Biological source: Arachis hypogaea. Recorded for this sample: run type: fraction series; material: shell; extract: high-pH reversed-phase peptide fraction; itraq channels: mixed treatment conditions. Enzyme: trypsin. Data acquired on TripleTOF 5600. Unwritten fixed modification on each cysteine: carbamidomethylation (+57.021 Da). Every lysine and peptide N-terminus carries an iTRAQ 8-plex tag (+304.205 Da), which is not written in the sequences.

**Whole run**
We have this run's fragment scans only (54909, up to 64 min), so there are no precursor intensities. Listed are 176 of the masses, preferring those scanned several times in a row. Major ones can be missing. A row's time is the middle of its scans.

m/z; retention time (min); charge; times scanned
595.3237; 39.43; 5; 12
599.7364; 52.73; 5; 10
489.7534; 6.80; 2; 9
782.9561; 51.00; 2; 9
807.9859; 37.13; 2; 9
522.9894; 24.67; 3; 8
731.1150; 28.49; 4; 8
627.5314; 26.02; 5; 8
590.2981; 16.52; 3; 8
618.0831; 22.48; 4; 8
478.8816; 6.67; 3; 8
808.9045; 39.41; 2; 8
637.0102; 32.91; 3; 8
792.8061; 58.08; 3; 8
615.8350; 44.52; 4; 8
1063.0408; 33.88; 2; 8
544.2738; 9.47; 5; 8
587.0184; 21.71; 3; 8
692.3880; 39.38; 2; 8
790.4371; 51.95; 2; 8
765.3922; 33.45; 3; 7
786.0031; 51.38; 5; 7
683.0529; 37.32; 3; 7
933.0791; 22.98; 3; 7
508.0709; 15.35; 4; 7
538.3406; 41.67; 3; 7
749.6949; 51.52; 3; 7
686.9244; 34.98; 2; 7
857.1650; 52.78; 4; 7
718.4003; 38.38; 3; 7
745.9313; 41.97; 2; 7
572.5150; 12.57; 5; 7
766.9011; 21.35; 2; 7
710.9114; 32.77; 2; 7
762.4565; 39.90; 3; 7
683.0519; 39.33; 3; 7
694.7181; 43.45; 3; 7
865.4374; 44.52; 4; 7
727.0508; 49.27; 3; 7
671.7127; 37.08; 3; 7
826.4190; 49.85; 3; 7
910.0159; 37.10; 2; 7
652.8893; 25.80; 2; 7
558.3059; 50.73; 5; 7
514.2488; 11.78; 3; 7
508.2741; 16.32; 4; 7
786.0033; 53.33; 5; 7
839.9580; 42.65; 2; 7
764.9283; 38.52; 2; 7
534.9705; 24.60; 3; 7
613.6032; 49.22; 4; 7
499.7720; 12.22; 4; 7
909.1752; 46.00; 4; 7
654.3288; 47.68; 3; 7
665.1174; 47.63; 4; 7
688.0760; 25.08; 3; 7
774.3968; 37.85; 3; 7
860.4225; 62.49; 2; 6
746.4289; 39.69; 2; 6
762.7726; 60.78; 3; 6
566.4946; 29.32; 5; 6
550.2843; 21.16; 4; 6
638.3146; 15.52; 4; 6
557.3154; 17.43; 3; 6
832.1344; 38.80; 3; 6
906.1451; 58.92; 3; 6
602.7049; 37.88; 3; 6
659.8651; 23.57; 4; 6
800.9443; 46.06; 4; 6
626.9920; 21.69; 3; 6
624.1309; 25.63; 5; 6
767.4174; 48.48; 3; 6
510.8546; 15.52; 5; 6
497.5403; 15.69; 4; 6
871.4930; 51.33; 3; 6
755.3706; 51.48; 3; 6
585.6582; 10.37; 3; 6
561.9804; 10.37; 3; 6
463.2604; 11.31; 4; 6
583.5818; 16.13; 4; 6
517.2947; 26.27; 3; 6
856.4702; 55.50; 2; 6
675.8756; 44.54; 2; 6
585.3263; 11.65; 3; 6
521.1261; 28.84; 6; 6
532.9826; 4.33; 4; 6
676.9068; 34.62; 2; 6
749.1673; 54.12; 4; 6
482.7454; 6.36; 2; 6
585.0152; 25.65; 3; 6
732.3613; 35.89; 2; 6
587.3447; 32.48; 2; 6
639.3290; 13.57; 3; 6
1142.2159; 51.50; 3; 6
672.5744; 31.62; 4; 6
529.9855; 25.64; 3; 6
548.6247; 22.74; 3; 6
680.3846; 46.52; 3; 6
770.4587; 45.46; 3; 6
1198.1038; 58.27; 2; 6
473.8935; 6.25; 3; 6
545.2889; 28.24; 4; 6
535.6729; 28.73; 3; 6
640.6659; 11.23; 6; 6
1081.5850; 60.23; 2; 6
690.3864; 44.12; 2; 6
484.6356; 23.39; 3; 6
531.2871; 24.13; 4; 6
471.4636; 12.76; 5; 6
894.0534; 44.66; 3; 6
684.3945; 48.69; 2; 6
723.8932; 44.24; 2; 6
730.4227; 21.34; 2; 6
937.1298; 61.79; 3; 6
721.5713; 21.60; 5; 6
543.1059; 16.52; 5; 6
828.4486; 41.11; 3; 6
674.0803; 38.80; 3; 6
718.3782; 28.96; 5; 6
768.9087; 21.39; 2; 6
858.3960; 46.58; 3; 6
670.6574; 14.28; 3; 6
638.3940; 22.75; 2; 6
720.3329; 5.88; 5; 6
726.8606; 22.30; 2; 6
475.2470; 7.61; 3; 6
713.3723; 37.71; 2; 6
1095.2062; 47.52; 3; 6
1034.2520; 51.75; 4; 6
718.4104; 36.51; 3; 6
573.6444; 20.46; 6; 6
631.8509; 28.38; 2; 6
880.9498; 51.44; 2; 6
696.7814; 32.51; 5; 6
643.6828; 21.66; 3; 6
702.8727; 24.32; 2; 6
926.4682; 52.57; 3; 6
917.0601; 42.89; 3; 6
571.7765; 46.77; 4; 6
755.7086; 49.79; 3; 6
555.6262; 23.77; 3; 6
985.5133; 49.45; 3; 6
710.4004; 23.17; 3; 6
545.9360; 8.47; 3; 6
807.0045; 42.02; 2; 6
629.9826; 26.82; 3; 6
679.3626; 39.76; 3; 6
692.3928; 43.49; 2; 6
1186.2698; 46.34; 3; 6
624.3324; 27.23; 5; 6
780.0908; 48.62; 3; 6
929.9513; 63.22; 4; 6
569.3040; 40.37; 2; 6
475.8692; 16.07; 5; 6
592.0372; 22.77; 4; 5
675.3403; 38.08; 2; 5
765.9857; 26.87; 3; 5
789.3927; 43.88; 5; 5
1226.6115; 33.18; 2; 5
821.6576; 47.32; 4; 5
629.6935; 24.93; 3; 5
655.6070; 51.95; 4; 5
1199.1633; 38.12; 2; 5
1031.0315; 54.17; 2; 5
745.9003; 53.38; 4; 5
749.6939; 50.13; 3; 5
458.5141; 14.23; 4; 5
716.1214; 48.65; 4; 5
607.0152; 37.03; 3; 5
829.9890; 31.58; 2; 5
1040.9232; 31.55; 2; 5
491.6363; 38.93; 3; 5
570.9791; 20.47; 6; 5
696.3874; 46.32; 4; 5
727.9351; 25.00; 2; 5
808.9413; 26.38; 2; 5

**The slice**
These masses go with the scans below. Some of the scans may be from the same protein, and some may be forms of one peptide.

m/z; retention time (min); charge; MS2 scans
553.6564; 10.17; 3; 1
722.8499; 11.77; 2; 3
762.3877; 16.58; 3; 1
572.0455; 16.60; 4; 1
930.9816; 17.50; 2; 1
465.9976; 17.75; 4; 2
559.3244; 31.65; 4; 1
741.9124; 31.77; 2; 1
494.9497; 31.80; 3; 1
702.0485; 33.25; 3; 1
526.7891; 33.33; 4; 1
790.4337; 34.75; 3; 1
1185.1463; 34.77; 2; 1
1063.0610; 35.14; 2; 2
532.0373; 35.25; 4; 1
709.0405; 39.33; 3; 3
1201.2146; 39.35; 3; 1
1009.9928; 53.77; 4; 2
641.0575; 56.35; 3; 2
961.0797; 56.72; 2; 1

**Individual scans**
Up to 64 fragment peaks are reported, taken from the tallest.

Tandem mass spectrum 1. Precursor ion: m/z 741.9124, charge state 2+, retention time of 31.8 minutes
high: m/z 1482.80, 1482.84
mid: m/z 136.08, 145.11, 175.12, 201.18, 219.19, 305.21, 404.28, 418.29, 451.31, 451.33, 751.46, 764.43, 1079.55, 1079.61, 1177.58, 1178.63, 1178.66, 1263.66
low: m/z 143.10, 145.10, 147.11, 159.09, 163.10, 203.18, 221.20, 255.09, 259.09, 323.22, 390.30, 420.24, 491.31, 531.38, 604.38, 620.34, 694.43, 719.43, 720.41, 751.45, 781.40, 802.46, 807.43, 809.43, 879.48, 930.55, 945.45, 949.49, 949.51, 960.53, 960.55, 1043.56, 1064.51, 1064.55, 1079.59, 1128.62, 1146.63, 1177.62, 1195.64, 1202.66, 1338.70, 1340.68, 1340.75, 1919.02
Peak annotations: {"y1": 175.12, "y6": 764.43, "y9": 1079.59, "b1": 404.28, "b2": 491.31, "b4": 719.43, "b6": 949.51, "b8": 1195.64, "b5-H2O": 802.46, "b8-H2O": 1177.62, "precursor": 1482.84, "whole tag": 305.21}
Match: VSIDTEVFLR 90%
Protein: O-fucosyltransferase family protein (Ahy_B07g086834, A0A444YAL0)

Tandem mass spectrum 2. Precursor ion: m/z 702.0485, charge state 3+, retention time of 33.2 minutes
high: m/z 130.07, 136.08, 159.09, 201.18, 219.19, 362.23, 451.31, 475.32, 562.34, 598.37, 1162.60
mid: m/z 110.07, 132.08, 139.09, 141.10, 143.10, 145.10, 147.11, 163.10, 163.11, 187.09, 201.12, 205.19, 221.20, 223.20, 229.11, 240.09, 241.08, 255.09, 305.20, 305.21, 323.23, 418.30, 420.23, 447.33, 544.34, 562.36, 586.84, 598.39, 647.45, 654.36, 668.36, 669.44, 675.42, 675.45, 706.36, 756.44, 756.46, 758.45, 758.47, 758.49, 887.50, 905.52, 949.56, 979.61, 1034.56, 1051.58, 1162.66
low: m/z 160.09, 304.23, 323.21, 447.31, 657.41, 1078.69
Peak annotations: {"y1": 451.31, "y2": 598.39, "y3": 669.44, "y4": 756.46, "b1": 362.23, "b2": 475.32, "b3": 562.36, "b6": 905.52, "b7": 1034.56, "y9-H2O++": 706.36, "b3-H2O": 544.34, "b5-H2O": 758.47, "b6-H2O": 887.50, "a2": 447.33, "immonium W": 159.09, "whole tag": 305.21}
Match: GISLTEEQWSAFK 99%
Protein: DEK-C domain-containing protein (Ahy_A03g013378, A0A445DVC6)

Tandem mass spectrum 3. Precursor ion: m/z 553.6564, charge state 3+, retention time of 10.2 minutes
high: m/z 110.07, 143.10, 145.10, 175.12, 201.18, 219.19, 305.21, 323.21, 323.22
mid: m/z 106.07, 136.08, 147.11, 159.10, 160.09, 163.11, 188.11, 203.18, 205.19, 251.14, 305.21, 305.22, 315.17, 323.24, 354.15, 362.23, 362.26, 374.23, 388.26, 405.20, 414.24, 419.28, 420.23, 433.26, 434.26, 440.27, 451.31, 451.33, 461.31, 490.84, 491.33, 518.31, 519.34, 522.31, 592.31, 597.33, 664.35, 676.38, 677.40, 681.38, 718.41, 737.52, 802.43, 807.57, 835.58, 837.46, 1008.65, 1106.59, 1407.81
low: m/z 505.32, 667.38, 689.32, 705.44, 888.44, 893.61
Peak annotations: none
Match: no reliable match

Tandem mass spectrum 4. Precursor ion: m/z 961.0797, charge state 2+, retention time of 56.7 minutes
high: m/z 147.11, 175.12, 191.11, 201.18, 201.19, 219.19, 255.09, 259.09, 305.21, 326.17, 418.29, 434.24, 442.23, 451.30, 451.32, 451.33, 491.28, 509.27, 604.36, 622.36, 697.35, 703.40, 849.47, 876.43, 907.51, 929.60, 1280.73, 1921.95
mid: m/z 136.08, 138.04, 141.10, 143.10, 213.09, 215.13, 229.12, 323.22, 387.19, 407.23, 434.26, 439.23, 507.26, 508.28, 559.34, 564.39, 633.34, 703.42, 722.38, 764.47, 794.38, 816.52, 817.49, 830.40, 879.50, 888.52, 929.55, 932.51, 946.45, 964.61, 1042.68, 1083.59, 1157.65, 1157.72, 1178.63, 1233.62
Peak annotations: {"y1": 451.32, "y4": 764.47, "y5": 879.50, "b1": 434.26, "b2": 491.28, "b3": 604.36, "b4": 703.42, "b5": 816.52, "b6": 929.60, "b7": 1042.68, "b8": 1157.72}
Match: EGLVLLIDAIEK 99%
Protein: phosphopyruvate hydratase (Ahy_B10g105156, A0A444X7E6)

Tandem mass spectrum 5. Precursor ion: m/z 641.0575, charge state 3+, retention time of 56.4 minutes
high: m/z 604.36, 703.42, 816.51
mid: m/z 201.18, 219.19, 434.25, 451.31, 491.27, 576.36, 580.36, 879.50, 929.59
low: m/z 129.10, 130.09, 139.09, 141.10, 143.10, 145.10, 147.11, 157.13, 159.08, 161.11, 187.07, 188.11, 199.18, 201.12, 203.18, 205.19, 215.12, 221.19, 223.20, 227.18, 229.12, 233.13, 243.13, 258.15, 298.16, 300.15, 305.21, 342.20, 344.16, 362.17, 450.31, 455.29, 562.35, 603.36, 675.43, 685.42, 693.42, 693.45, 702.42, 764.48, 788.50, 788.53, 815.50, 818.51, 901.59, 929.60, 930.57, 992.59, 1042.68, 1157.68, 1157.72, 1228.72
The same neutral mass as scan 4, at another charge and at about the same time. Recurring here: that scan's b4, b5, b6, b7, b8, y1, y4 and y5.
Peak annotations: {"y1": 451.31, "y2": 580.36, "y3": 693.45, "y4": 764.48, "y5": 879.50, "y6": 992.59, "b1": 434.25, "b2": 491.27, "b3": 604.36, "b4": 703.42, "b5": 816.51, "b6": 929.60, "b7": 1042.68, "b8": 1157.72, "b9": 1228.72, "y2-H2O": 562.35, "y3-H2O": 675.43, "b4-H2O": 685.42, "a3": 576.36, "a6": 901.59, "internal DA-CO": 159.08, "internal DA": 187.07, "internal LL-CO": 199.18, "internal ID-CO": 201.12, "internal LL": 227.18, "internal ID": 229.12, "internal IE": 243.13, "internal IDA": 300.15, "internal LID": 342.20, "whole tag": 305.21}
Match: EGLVLLIDAIEK 99%
Protein: phosphopyruvate hydratase (Ahy_B10g105156, A0A444X7E6)

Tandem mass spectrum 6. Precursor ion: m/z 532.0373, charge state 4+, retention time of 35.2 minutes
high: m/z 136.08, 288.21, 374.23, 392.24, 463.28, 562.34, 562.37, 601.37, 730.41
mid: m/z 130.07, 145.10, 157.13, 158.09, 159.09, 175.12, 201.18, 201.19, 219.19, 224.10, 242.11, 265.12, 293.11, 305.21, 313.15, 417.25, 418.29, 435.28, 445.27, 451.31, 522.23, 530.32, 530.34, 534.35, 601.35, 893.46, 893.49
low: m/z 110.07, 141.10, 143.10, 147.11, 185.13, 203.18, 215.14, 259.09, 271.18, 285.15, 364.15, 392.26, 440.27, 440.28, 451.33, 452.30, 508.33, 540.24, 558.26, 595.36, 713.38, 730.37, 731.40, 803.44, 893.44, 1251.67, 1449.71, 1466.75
Peak annotations: {"y1": 175.12, "y2": 288.21, "y3": 417.25, "y4": 530.32, "y5": 601.37, "y6": 730.41, "y7": 893.46, "y11": 1251.67, "y14": 1466.75, "b1": 392.24, "b2": 463.28, "b3": 562.34, "b6": 803.44, "y1-NH3": 158.09, "y2-NH3": 271.18, "y6-NH3": 713.38, "y14-NH3": 1449.71, "b2-H2O": 445.27, "a2": 435.28, "a3": 534.35, "internal PSG-H2O": 224.10, "internal PSG": 242.11, "internal YE-CO": 265.12, "internal YE": 293.11, "internal PSGA": 313.15, "internal YEA": 364.15, "immonium Y": 136.08, "whole tag": 305.21}
Match: SAVPSGASTGIYEALELR 99%
Protein: phosphopyruvate hydratase (Ahy_B10g105156, A0A444X7E6)

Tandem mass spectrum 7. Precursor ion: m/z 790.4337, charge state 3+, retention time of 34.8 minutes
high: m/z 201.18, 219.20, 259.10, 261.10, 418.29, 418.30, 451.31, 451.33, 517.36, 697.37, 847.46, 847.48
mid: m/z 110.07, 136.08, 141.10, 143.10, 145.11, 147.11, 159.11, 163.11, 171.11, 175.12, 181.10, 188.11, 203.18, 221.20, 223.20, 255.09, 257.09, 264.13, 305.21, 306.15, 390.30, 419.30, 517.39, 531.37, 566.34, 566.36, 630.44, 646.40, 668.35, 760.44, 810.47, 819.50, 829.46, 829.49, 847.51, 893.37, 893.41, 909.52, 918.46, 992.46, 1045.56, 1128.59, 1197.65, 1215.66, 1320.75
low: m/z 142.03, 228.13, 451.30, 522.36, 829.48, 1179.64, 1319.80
Peak annotations: {"y1": 451.31, "y2": 566.34, "y3": 697.37, "y4": 810.47, "y5": 909.52, "b1": 418.30, "b2": 531.37, "b3": 646.40, "b4": 760.44, "b5": 847.48, "b7": 1045.56, "b5-H2O": 829.48, "b8-H2O": 1128.59, "b9-H2O": 1215.66, "a1": 390.30}
Match: LIDNSPTTSVQVLMDK 99%
Protein: PROP1-like PPR domain-containing protein (Ahy_A06g026902, A0A445CM17)

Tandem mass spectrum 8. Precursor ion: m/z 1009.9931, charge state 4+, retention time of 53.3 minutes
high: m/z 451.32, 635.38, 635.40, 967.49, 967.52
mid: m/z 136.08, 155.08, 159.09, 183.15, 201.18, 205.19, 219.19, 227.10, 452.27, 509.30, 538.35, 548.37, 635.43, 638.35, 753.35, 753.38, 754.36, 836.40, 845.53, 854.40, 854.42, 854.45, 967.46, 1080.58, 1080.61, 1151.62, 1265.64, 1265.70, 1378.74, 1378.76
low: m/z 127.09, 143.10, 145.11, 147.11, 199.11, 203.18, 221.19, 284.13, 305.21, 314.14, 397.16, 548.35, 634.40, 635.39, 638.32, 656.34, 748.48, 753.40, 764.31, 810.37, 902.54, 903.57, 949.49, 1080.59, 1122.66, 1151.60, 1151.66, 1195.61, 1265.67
Peak annotations: {"y1": 451.32, "y2": 538.35, "y3": 635.40, "y4": 748.48, "y5": 845.53, "y6": 902.54, "y8": 1122.66, "b2": 509.30, "b3": 638.35, "b5-NH3": 836.40, "b6-NH3": 949.49, "internal PES": 314.14, "immonium Y": 136.08, "immonium W": 159.09, "whole tag": 305.21}
Match: FGENTIIANIDTGVWPESTSFDDTGYGPIPSK 90%
Protein: Subtilisin-like protease (Ahy_A04g017838, A0A445DC98)

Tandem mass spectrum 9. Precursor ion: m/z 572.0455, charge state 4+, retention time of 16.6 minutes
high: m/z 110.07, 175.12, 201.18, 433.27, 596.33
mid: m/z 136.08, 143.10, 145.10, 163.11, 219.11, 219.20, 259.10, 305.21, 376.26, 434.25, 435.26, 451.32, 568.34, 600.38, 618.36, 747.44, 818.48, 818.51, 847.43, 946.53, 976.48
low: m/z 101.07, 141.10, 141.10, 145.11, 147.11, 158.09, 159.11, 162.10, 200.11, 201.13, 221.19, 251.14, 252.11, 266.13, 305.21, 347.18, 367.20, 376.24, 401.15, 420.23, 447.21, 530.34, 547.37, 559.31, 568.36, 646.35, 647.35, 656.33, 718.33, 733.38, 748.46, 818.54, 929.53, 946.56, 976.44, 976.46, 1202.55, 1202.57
Peak annotations: {"y1": 175.12, "y5": 600.38, "y6": 747.44, "y7": 818.48, "y8": 946.53, "b1": 376.26, "b2": 433.27, "b3": 596.33, "b4": 733.38, "b4++": 367.20, "b5": 847.43, "b6": 976.48, "b8": 1202.57, "b9+++": 447.21, "y1-NH3": 158.09, "y8-NH3": 929.53, "y11-H2O++": 646.35, "a3": 568.34, "internal HN": 252.11, "immonium H": 110.07, "immonium Y": 136.08, "whole tag": 305.21}
Match: AGYHNEPEHQAFAQLLR 99%
Protein: a variant or close relative of Protein transport protein SEC23 (Ahy_A04g021501, A0A445DKM5)

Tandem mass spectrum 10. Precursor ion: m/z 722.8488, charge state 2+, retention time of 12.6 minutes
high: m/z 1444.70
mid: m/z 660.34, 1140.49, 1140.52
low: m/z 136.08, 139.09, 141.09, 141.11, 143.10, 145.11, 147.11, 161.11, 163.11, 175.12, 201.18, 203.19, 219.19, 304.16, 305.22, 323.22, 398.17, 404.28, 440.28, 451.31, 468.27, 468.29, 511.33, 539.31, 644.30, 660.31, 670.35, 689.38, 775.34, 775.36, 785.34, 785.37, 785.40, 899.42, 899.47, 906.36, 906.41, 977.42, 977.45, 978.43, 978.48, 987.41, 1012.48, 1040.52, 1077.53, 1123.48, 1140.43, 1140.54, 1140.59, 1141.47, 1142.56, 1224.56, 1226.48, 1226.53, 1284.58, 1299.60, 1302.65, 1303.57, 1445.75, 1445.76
Peak annotations: {"y1": 175.12, "y2": 304.16, "y6": 660.34, "y7": 775.36, "y8": 906.41, "y9": 977.45, "b1": 468.27, "b2": 539.31, "b3": 670.35, "b4": 785.37, "b6": 899.42, "a1": 440.28, "precursor": 1444.70, "immonium Y": 136.08, "whole tag": 305.22}
Match: YAMN[Deamidated]GGLEER 99%
Protein: Serine aminopeptidase S33 domain-containing protein (Ahy_B01g054973, A0A445AUM7)

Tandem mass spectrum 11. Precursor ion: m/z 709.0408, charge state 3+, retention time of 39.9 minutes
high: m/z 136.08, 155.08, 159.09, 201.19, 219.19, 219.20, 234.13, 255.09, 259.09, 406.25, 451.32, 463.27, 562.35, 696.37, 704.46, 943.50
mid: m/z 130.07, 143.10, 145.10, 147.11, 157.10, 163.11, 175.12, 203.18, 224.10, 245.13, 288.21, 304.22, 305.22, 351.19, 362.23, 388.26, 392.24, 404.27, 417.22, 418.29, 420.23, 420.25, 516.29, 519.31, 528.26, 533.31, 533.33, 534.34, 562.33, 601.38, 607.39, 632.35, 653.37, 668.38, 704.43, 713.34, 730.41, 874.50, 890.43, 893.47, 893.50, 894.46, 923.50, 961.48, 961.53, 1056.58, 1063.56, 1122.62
Same neutral mass as scan 6, at another charge, but 5 min later. Recurring here: that scan's b1, b2, b3, y1, y2, y5, y6 and y7.
Peak annotations: {"y1": 175.12, "y2": 288.21, "y5": 601.38, "y6": 730.41, "y7": 893.47, "y9": 1063.56, "b1": 392.24, "b2": 463.27, "b3": 562.35, "b7": 874.50, "b8": 961.53, "b8-H2O": 943.50, "immonium Y": 136.08}
Match: SAVPSGASTGIYEALELR 99%
Protein: phosphopyruvate hydratase (Ahy_B10g105156, A0A444X7E6)

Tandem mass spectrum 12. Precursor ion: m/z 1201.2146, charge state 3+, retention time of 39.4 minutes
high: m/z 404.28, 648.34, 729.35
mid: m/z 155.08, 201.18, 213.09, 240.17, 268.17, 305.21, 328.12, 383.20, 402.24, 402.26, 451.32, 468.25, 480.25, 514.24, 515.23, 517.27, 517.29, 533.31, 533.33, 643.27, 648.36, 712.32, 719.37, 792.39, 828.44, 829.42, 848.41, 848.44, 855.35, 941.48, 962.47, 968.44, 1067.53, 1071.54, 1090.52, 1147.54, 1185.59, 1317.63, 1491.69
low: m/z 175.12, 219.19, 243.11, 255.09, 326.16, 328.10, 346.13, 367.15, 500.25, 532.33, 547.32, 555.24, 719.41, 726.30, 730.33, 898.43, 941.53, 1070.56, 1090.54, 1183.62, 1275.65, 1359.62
Peak annotations: {"y3": 402.24, "y4": 517.27, "y6": 729.35, "y7": 828.44, "y9": 1070.56, "y10": 1185.59, "y14++": 792.39, "y16++": 898.43, "b1": 404.28, "b2": 533.33, "b3": 648.36, "b5": 848.44, "b6": 962.47, "b7": 1090.54, "b8": 1147.54, "b11": 1491.69, "y4-NH3": 500.25, "y6-NH3": 712.32, "b10-NH3": 1359.62, "internal NQ": 243.11, "internal PGL": 268.17, "internal TDE": 346.13, "internal PDPGL": 480.25, "internal PDDIN": 555.24}
Match: VEDAENQGQTDESVPDPGLMDEIVPDDINR 99%
Protein: Uncharacterized protein (Ahy_A03g010220, A0A445DLL9)

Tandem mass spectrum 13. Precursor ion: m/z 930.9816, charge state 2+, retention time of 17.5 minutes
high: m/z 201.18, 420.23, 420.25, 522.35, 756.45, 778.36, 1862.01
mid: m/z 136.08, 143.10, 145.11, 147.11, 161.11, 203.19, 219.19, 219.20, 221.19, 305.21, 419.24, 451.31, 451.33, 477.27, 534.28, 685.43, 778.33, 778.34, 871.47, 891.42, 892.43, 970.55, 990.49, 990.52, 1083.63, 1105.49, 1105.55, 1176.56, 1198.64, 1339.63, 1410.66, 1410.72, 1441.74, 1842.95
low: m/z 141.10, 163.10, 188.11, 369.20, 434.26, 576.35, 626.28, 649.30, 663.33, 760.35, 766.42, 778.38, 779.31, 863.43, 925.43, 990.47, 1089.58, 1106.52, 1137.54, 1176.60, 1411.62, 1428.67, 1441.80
Peak annotations: {"y1": 451.31, "y2": 522.35, "y3": 685.43, "y4": 756.45, "y5": 871.47, "y6": 970.55, "y7": 1083.63, "y8": 1198.64, "y11": 1441.74, "b1": 420.23, "b3": 534.28, "b4": 663.33, "b5": 778.36, "b6": 891.42, "b7": 990.49, "b9": 1176.56, "b10": 1339.63, "b11": 1410.66, "y6-NH3++": 477.27, "b5-H2O": 760.35, "a6": 863.43, "immonium Y": 136.08, "whole tag": 305.21, "b6 isotope": 892.43}
Match: N[Deamidated]GGEDLVDAYAK 99%
Protein: Serine protease EDA2 (Ahy_A09g041871, A0A445BE09)

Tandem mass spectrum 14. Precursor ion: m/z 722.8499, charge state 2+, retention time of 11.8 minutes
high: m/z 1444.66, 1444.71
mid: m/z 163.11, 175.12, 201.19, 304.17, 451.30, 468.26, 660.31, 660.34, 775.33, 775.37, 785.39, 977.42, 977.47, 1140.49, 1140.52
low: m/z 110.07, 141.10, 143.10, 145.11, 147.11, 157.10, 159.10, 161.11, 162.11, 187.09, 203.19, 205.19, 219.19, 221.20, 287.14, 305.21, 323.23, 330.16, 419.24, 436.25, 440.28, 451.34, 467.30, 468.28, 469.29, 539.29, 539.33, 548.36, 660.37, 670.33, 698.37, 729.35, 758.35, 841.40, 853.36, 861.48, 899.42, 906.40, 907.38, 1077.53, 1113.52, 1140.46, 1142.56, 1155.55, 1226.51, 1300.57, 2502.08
Same precursor as scan 10. The peaks in common include scan 10's b4, b6, y1, y2, y6, y7 and y8.
Peak annotations: {"y1": 175.12, "y2": 304.17, "y6": 660.34, "y7": 775.37, "y8": 906.40, "y9": 977.42, "b1": 468.28, "b2": 539.33, "b4": 785.39, "b6": 899.42, "y2-NH3": 287.14, "a1": 440.28, "precursor": 1444.71}
Match: YAMN[Deamidated]GGLEER 99%
Protein: Serine aminopeptidase S33 domain-containing protein (Ahy_B01g054973, A0A445AUM7)

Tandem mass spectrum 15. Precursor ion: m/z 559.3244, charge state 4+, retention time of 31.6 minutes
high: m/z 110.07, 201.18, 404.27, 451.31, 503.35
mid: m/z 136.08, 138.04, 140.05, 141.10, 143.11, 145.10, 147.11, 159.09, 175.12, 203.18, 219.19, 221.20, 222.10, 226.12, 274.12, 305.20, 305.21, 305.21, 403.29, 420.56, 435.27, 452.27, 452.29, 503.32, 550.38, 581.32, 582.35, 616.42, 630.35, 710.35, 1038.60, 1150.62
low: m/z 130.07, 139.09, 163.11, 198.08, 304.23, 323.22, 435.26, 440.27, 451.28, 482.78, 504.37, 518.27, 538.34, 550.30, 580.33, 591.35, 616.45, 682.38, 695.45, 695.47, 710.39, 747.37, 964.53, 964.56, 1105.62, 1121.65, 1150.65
Peak annotations: {"y1": 451.31, "y2": 550.38, "y6": 964.56, "y6++": 482.78, "b1": 404.27, "b2": 503.35, "whole tag": 305.21}
Match: VVVYVYELIDGEVK picked at isotope +1 45%
Protein: Vacuolar protein sorting-associated protein 29 (Ahy_A07g031656, A0A445C4R1), if the peptide is right

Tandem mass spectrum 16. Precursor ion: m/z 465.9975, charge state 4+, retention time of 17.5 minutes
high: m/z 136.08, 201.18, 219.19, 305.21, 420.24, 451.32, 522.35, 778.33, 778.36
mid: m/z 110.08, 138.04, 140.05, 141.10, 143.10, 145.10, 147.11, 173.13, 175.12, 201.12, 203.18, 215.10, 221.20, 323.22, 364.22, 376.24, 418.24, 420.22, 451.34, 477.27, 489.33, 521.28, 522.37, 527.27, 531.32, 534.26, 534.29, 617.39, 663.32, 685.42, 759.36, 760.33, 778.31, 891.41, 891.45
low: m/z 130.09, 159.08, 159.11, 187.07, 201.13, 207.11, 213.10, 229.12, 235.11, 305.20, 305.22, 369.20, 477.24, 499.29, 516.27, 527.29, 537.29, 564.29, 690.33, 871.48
Same neutral mass as scan 13, at another charge and at about the same time. Shared peaks include scan 13's b1, b3, b4, b5, y1, y2, y3 and y5.
Peak annotations: {"y1": 451.32, "y2": 522.35, "y3": 685.42, "y5": 871.48, "b1": 420.24, "b2": 477.27, "b3": 534.29, "b4": 663.32, "b5": 778.36, "b6": 891.45, "b3-H2O": 516.27, "b5-H2O": 760.33, "immonium Y": 136.08, "whole tag": 305.21}
Match: N[Deamidated]GGEDLVDAYAK 99%
Protein: Serine protease EDA2 (Ahy_A09g041871, A0A445BE09)

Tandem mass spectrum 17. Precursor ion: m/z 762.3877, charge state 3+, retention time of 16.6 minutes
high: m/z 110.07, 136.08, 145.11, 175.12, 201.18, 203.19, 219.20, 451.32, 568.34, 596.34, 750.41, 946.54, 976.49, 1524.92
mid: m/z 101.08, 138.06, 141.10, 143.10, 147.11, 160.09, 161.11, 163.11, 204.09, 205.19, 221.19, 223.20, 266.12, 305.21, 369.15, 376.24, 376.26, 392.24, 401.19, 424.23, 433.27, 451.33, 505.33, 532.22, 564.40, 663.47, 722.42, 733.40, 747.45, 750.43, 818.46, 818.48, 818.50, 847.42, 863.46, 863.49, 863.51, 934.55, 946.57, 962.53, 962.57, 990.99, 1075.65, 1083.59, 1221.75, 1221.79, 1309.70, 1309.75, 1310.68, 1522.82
Same neutral mass as scan 9, at another charge and at about the same time. The peaks in common include that scan's b2, b3, b4, b6, y1, y6, y7 and y8.
Peak annotations: {"y1": 175.12, "y6": 747.45, "y7": 818.48, "y8": 946.54, "y9": 1083.59, "y11": 1309.70, "b2": 433.27, "b3": 596.34, "b4": 733.40, "b5++": 424.23, "b6": 976.49, "b15-NH3++": 990.99, "a3": 568.34, "immonium H": 110.07, "immonium Y": 136.08}
Match: AGYHNEPEHQAFAQLLR 99%
Protein: a variant or close relative of Protein transport protein SEC23 (Ahy_A04g021501, A0A445DKM5)

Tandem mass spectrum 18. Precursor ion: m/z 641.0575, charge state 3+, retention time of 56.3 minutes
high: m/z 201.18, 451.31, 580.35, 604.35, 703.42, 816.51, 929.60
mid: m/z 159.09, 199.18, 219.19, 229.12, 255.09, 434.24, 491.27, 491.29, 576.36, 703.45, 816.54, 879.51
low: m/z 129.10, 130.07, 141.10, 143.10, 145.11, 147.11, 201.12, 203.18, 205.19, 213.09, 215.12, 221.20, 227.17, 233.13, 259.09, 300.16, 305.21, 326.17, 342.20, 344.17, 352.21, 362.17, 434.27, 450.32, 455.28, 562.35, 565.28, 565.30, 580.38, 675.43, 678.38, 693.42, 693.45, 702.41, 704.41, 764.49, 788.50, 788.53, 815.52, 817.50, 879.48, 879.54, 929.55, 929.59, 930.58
Same precursor as scan 5 and at about the same time. Shared peaks include that scan's b4, b5, b6, y1, y2, y3, y4 and y5.
Peak annotations: {"y1": 451.31, "y2": 580.35, "y3": 693.45, "y4": 764.49, "y5": 879.51, "b2": 491.27, "b3": 604.35, "b4": 703.42, "b5": 816.51, "b6": 929.60, "y2-H2O": 562.35, "y3-H2O": 675.43, "a3": 576.36, "internal LL-CO": 199.18, "internal LL": 227.17, "internal LLID": 455.28}
Match: EGLVLLIDAIEK 99%
Protein: phosphopyruvate hydratase (Ahy_B10g105156, A0A444X7E6)

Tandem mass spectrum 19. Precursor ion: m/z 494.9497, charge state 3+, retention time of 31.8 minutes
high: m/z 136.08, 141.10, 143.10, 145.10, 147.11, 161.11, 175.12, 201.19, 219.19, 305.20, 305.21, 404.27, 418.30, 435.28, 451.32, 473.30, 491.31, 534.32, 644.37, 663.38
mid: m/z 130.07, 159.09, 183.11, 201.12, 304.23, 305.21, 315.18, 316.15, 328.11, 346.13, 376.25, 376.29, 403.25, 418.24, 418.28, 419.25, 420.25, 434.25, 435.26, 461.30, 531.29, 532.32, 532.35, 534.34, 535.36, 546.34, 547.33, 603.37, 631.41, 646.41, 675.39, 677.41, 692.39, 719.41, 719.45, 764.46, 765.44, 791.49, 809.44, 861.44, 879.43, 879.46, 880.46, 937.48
The same neutral mass as scan 1, at another charge and at about the same time. Recurring here: scan 1's b1, b2, b4 and y1.
Peak annotations: {"y1": 175.12, "y3": 435.28, "y4": 534.34, "y5": 663.38, "y7": 879.46, "b1": 404.27, "b2": 491.31, "b4": 719.41, "y7-H2O": 861.44, "y9-H2O++": 531.29, "b2-H2O": 473.30, "a1": 376.29, "internal SID": 316.15, "whole tag": 305.21}
Match: VSIDTEVFLR 99%
Protein: O-fucosyltransferase family protein (Ahy_B07g086834, A0A444YAL0)

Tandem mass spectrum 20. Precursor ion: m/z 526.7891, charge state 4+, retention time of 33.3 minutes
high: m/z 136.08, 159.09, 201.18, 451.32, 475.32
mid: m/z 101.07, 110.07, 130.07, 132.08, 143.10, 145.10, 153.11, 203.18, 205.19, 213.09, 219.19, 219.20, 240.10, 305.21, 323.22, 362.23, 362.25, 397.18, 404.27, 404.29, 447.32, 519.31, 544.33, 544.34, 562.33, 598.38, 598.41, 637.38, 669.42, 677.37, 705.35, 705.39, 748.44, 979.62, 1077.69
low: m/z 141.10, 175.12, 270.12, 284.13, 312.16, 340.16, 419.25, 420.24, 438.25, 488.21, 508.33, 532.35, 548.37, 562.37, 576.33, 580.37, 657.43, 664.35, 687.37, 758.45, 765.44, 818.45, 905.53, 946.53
Same neutral mass as scan 2, in a different charge state and at about the same time. Recurring here: that scan's b1, b2, b6, y1, y2 and y3.
Peak annotations: {"y1": 451.32, "y2": 598.38, "y3": 669.42, "b1": 362.23, "b2": 475.32, "b6": 905.53, "b3-H2O": 544.34, "b4-H2O": 657.43, "a2": 447.32, "immonium Q": 101.07, "immonium W": 159.09, "whole tag": 305.21}
Match: GISLTEEQWSAFK 99%
Protein: DEK-C domain-containing protein (Ahy_A03g013378, A0A445DVC6)

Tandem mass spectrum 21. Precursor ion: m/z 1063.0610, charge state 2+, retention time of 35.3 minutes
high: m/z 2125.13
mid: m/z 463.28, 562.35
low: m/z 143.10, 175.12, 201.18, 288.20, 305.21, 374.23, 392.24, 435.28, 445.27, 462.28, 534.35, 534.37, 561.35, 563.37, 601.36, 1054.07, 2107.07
The same neutral mass as scan 11, in a different charge state, but 5 min earlier. Shared peaks include that scan's b1, b2, b3, y1, y2 and y5.
Peak annotations: {"y1": 175.12, "y2": 288.20, "y5": 601.36, "b1": 392.24, "b2": 463.28, "b3": 562.35, "b2-H2O": 445.27, "a2": 435.28, "a3": 534.35, "precursor-H2O++": 1054.07, "precursor": 2125.13, "whole tag": 305.21}
Match: SAVPSGASTGIYEALELR 90%
Protein: phosphopyruvate hydratase (Ahy_B10g105156, A0A444X7E6)

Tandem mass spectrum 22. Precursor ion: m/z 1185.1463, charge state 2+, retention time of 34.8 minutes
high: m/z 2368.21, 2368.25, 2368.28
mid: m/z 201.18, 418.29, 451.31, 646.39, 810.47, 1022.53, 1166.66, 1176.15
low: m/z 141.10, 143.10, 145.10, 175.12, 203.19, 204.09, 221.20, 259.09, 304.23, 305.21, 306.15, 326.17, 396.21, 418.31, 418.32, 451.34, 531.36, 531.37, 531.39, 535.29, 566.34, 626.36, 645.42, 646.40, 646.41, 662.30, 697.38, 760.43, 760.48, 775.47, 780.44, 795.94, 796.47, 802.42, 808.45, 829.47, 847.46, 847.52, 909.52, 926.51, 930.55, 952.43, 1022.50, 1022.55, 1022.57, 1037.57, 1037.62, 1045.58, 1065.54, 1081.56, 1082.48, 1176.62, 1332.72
Same neutral mass as scan 7, in a different charge state and at about the same time. Shared peaks include scan 7's b3, b7, y1, y2, y3, y4 and y5.
Peak annotations: {"y1": 451.31, "y2": 566.34, "y3": 697.38, "y4": 810.47, "y5": 909.52, "y6": 1037.62, "b1": 418.29, "b2": 531.39, "b3": 646.41, "b7": 1045.58, "b10": 1332.72, "b5-H2O": 829.47, "b6-H2O": 926.51, "precursor-H2O++": 1176.15}
Match: LIDNSPTTSVQVLMDK 99%
Protein: PROP1-like PPR domain-containing protein (Ahy_A06g026902, A0A445CM17)

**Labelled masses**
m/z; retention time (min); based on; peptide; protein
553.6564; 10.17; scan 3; unassigned; -
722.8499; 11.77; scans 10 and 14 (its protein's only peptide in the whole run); YAMN[Deamidated]GGLEER; Serine aminopeptidase S33 domain-containing protein (A0A445AUM7) (rests on one peptide)
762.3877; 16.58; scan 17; AGYHNEPEHQAFAQLLR; a variant or close relative of Protein transport protein SEC23 (A0A445DKM5)
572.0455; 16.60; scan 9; AGYHNEPEHQAFAQLLR; a variant or close relative of Protein transport protein SEC23 (A0A445DKM5)
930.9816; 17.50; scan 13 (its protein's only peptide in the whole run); N[Deamidated]GGEDLVDAYAK; Serine protease EDA2 (A0A445BE09) (rests on one peptide)
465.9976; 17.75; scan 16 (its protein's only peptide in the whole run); N[Deamidated]GGEDLVDAYAK; Serine protease EDA2 (A0A445BE09) (rests on one peptide)
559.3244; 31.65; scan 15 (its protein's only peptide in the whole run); VVVYVYELIDGEVK picked at isotope +1 (only a guess); Vacuolar protein sorting-associated protein 29 (A0A445C4R1), if the peptide is right (rests on one peptide)
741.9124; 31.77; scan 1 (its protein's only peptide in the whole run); VSIDTEVFLR; O-fucosyltransferase family protein (A0A444YAL0) (rests on one peptide)
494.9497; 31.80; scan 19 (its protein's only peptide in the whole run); VSIDTEVFLR; O-fucosyltransferase family protein (A0A444YAL0) (rests on one peptide)
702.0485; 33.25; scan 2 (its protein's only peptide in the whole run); GISLTEEQWSAFK; DEK-C domain-containing protein (A0A445DVC6) (rests on one peptide)
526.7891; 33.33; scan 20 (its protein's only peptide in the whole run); GISLTEEQWSAFK; DEK-C domain-containing protein (A0A445DVC6) (rests on one peptide)
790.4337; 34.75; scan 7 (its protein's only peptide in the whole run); LIDNSPTTSVQVLMDK; PROP1-like PPR domain-containing protein (A0A445CM17) (rests on one peptide)
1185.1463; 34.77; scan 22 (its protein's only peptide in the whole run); LIDNSPTTSVQVLMDK; PROP1-like PPR domain-containing protein (A0A445CM17) (rests on one peptide)
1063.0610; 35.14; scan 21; SAVPSGASTGIYEALELR; phosphopyruvate hydratase (A0A444X7E6)
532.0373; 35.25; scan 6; SAVPSGASTGIYEALELR; phosphopyruvate hydratase (A0A444X7E6)
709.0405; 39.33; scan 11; SAVPSGASTGIYEALELR; phosphopyruvate hydratase (A0A444X7E6)
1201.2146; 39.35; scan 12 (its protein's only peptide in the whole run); VEDAENQGQTDESVPDPGLMDEIVPDDINR; Uncharacterized protein (A0A445DLL9) (rests on one peptide)
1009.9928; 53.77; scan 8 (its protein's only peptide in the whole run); FGENTIIANIDTGVWPESTSFDDTGYGPIPSK; Subtilisin-like protease (A0A445DC98) (rests on one peptide)
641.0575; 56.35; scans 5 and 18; EGLVLLIDAIEK; phosphopyruvate hydratase (A0A444X7E6)
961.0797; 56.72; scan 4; EGLVLLIDAIEK; phosphopyruvate hydratase (A0A444X7E6)

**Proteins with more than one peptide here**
- Scans 4, 5, 6, 11, 18 and 21: 2 peptides of phosphopyruvate hydratase (Ahy_B10g105156, A0A444X7E6). These scans cover residues 93-110 and 280-291 of its 490 residues.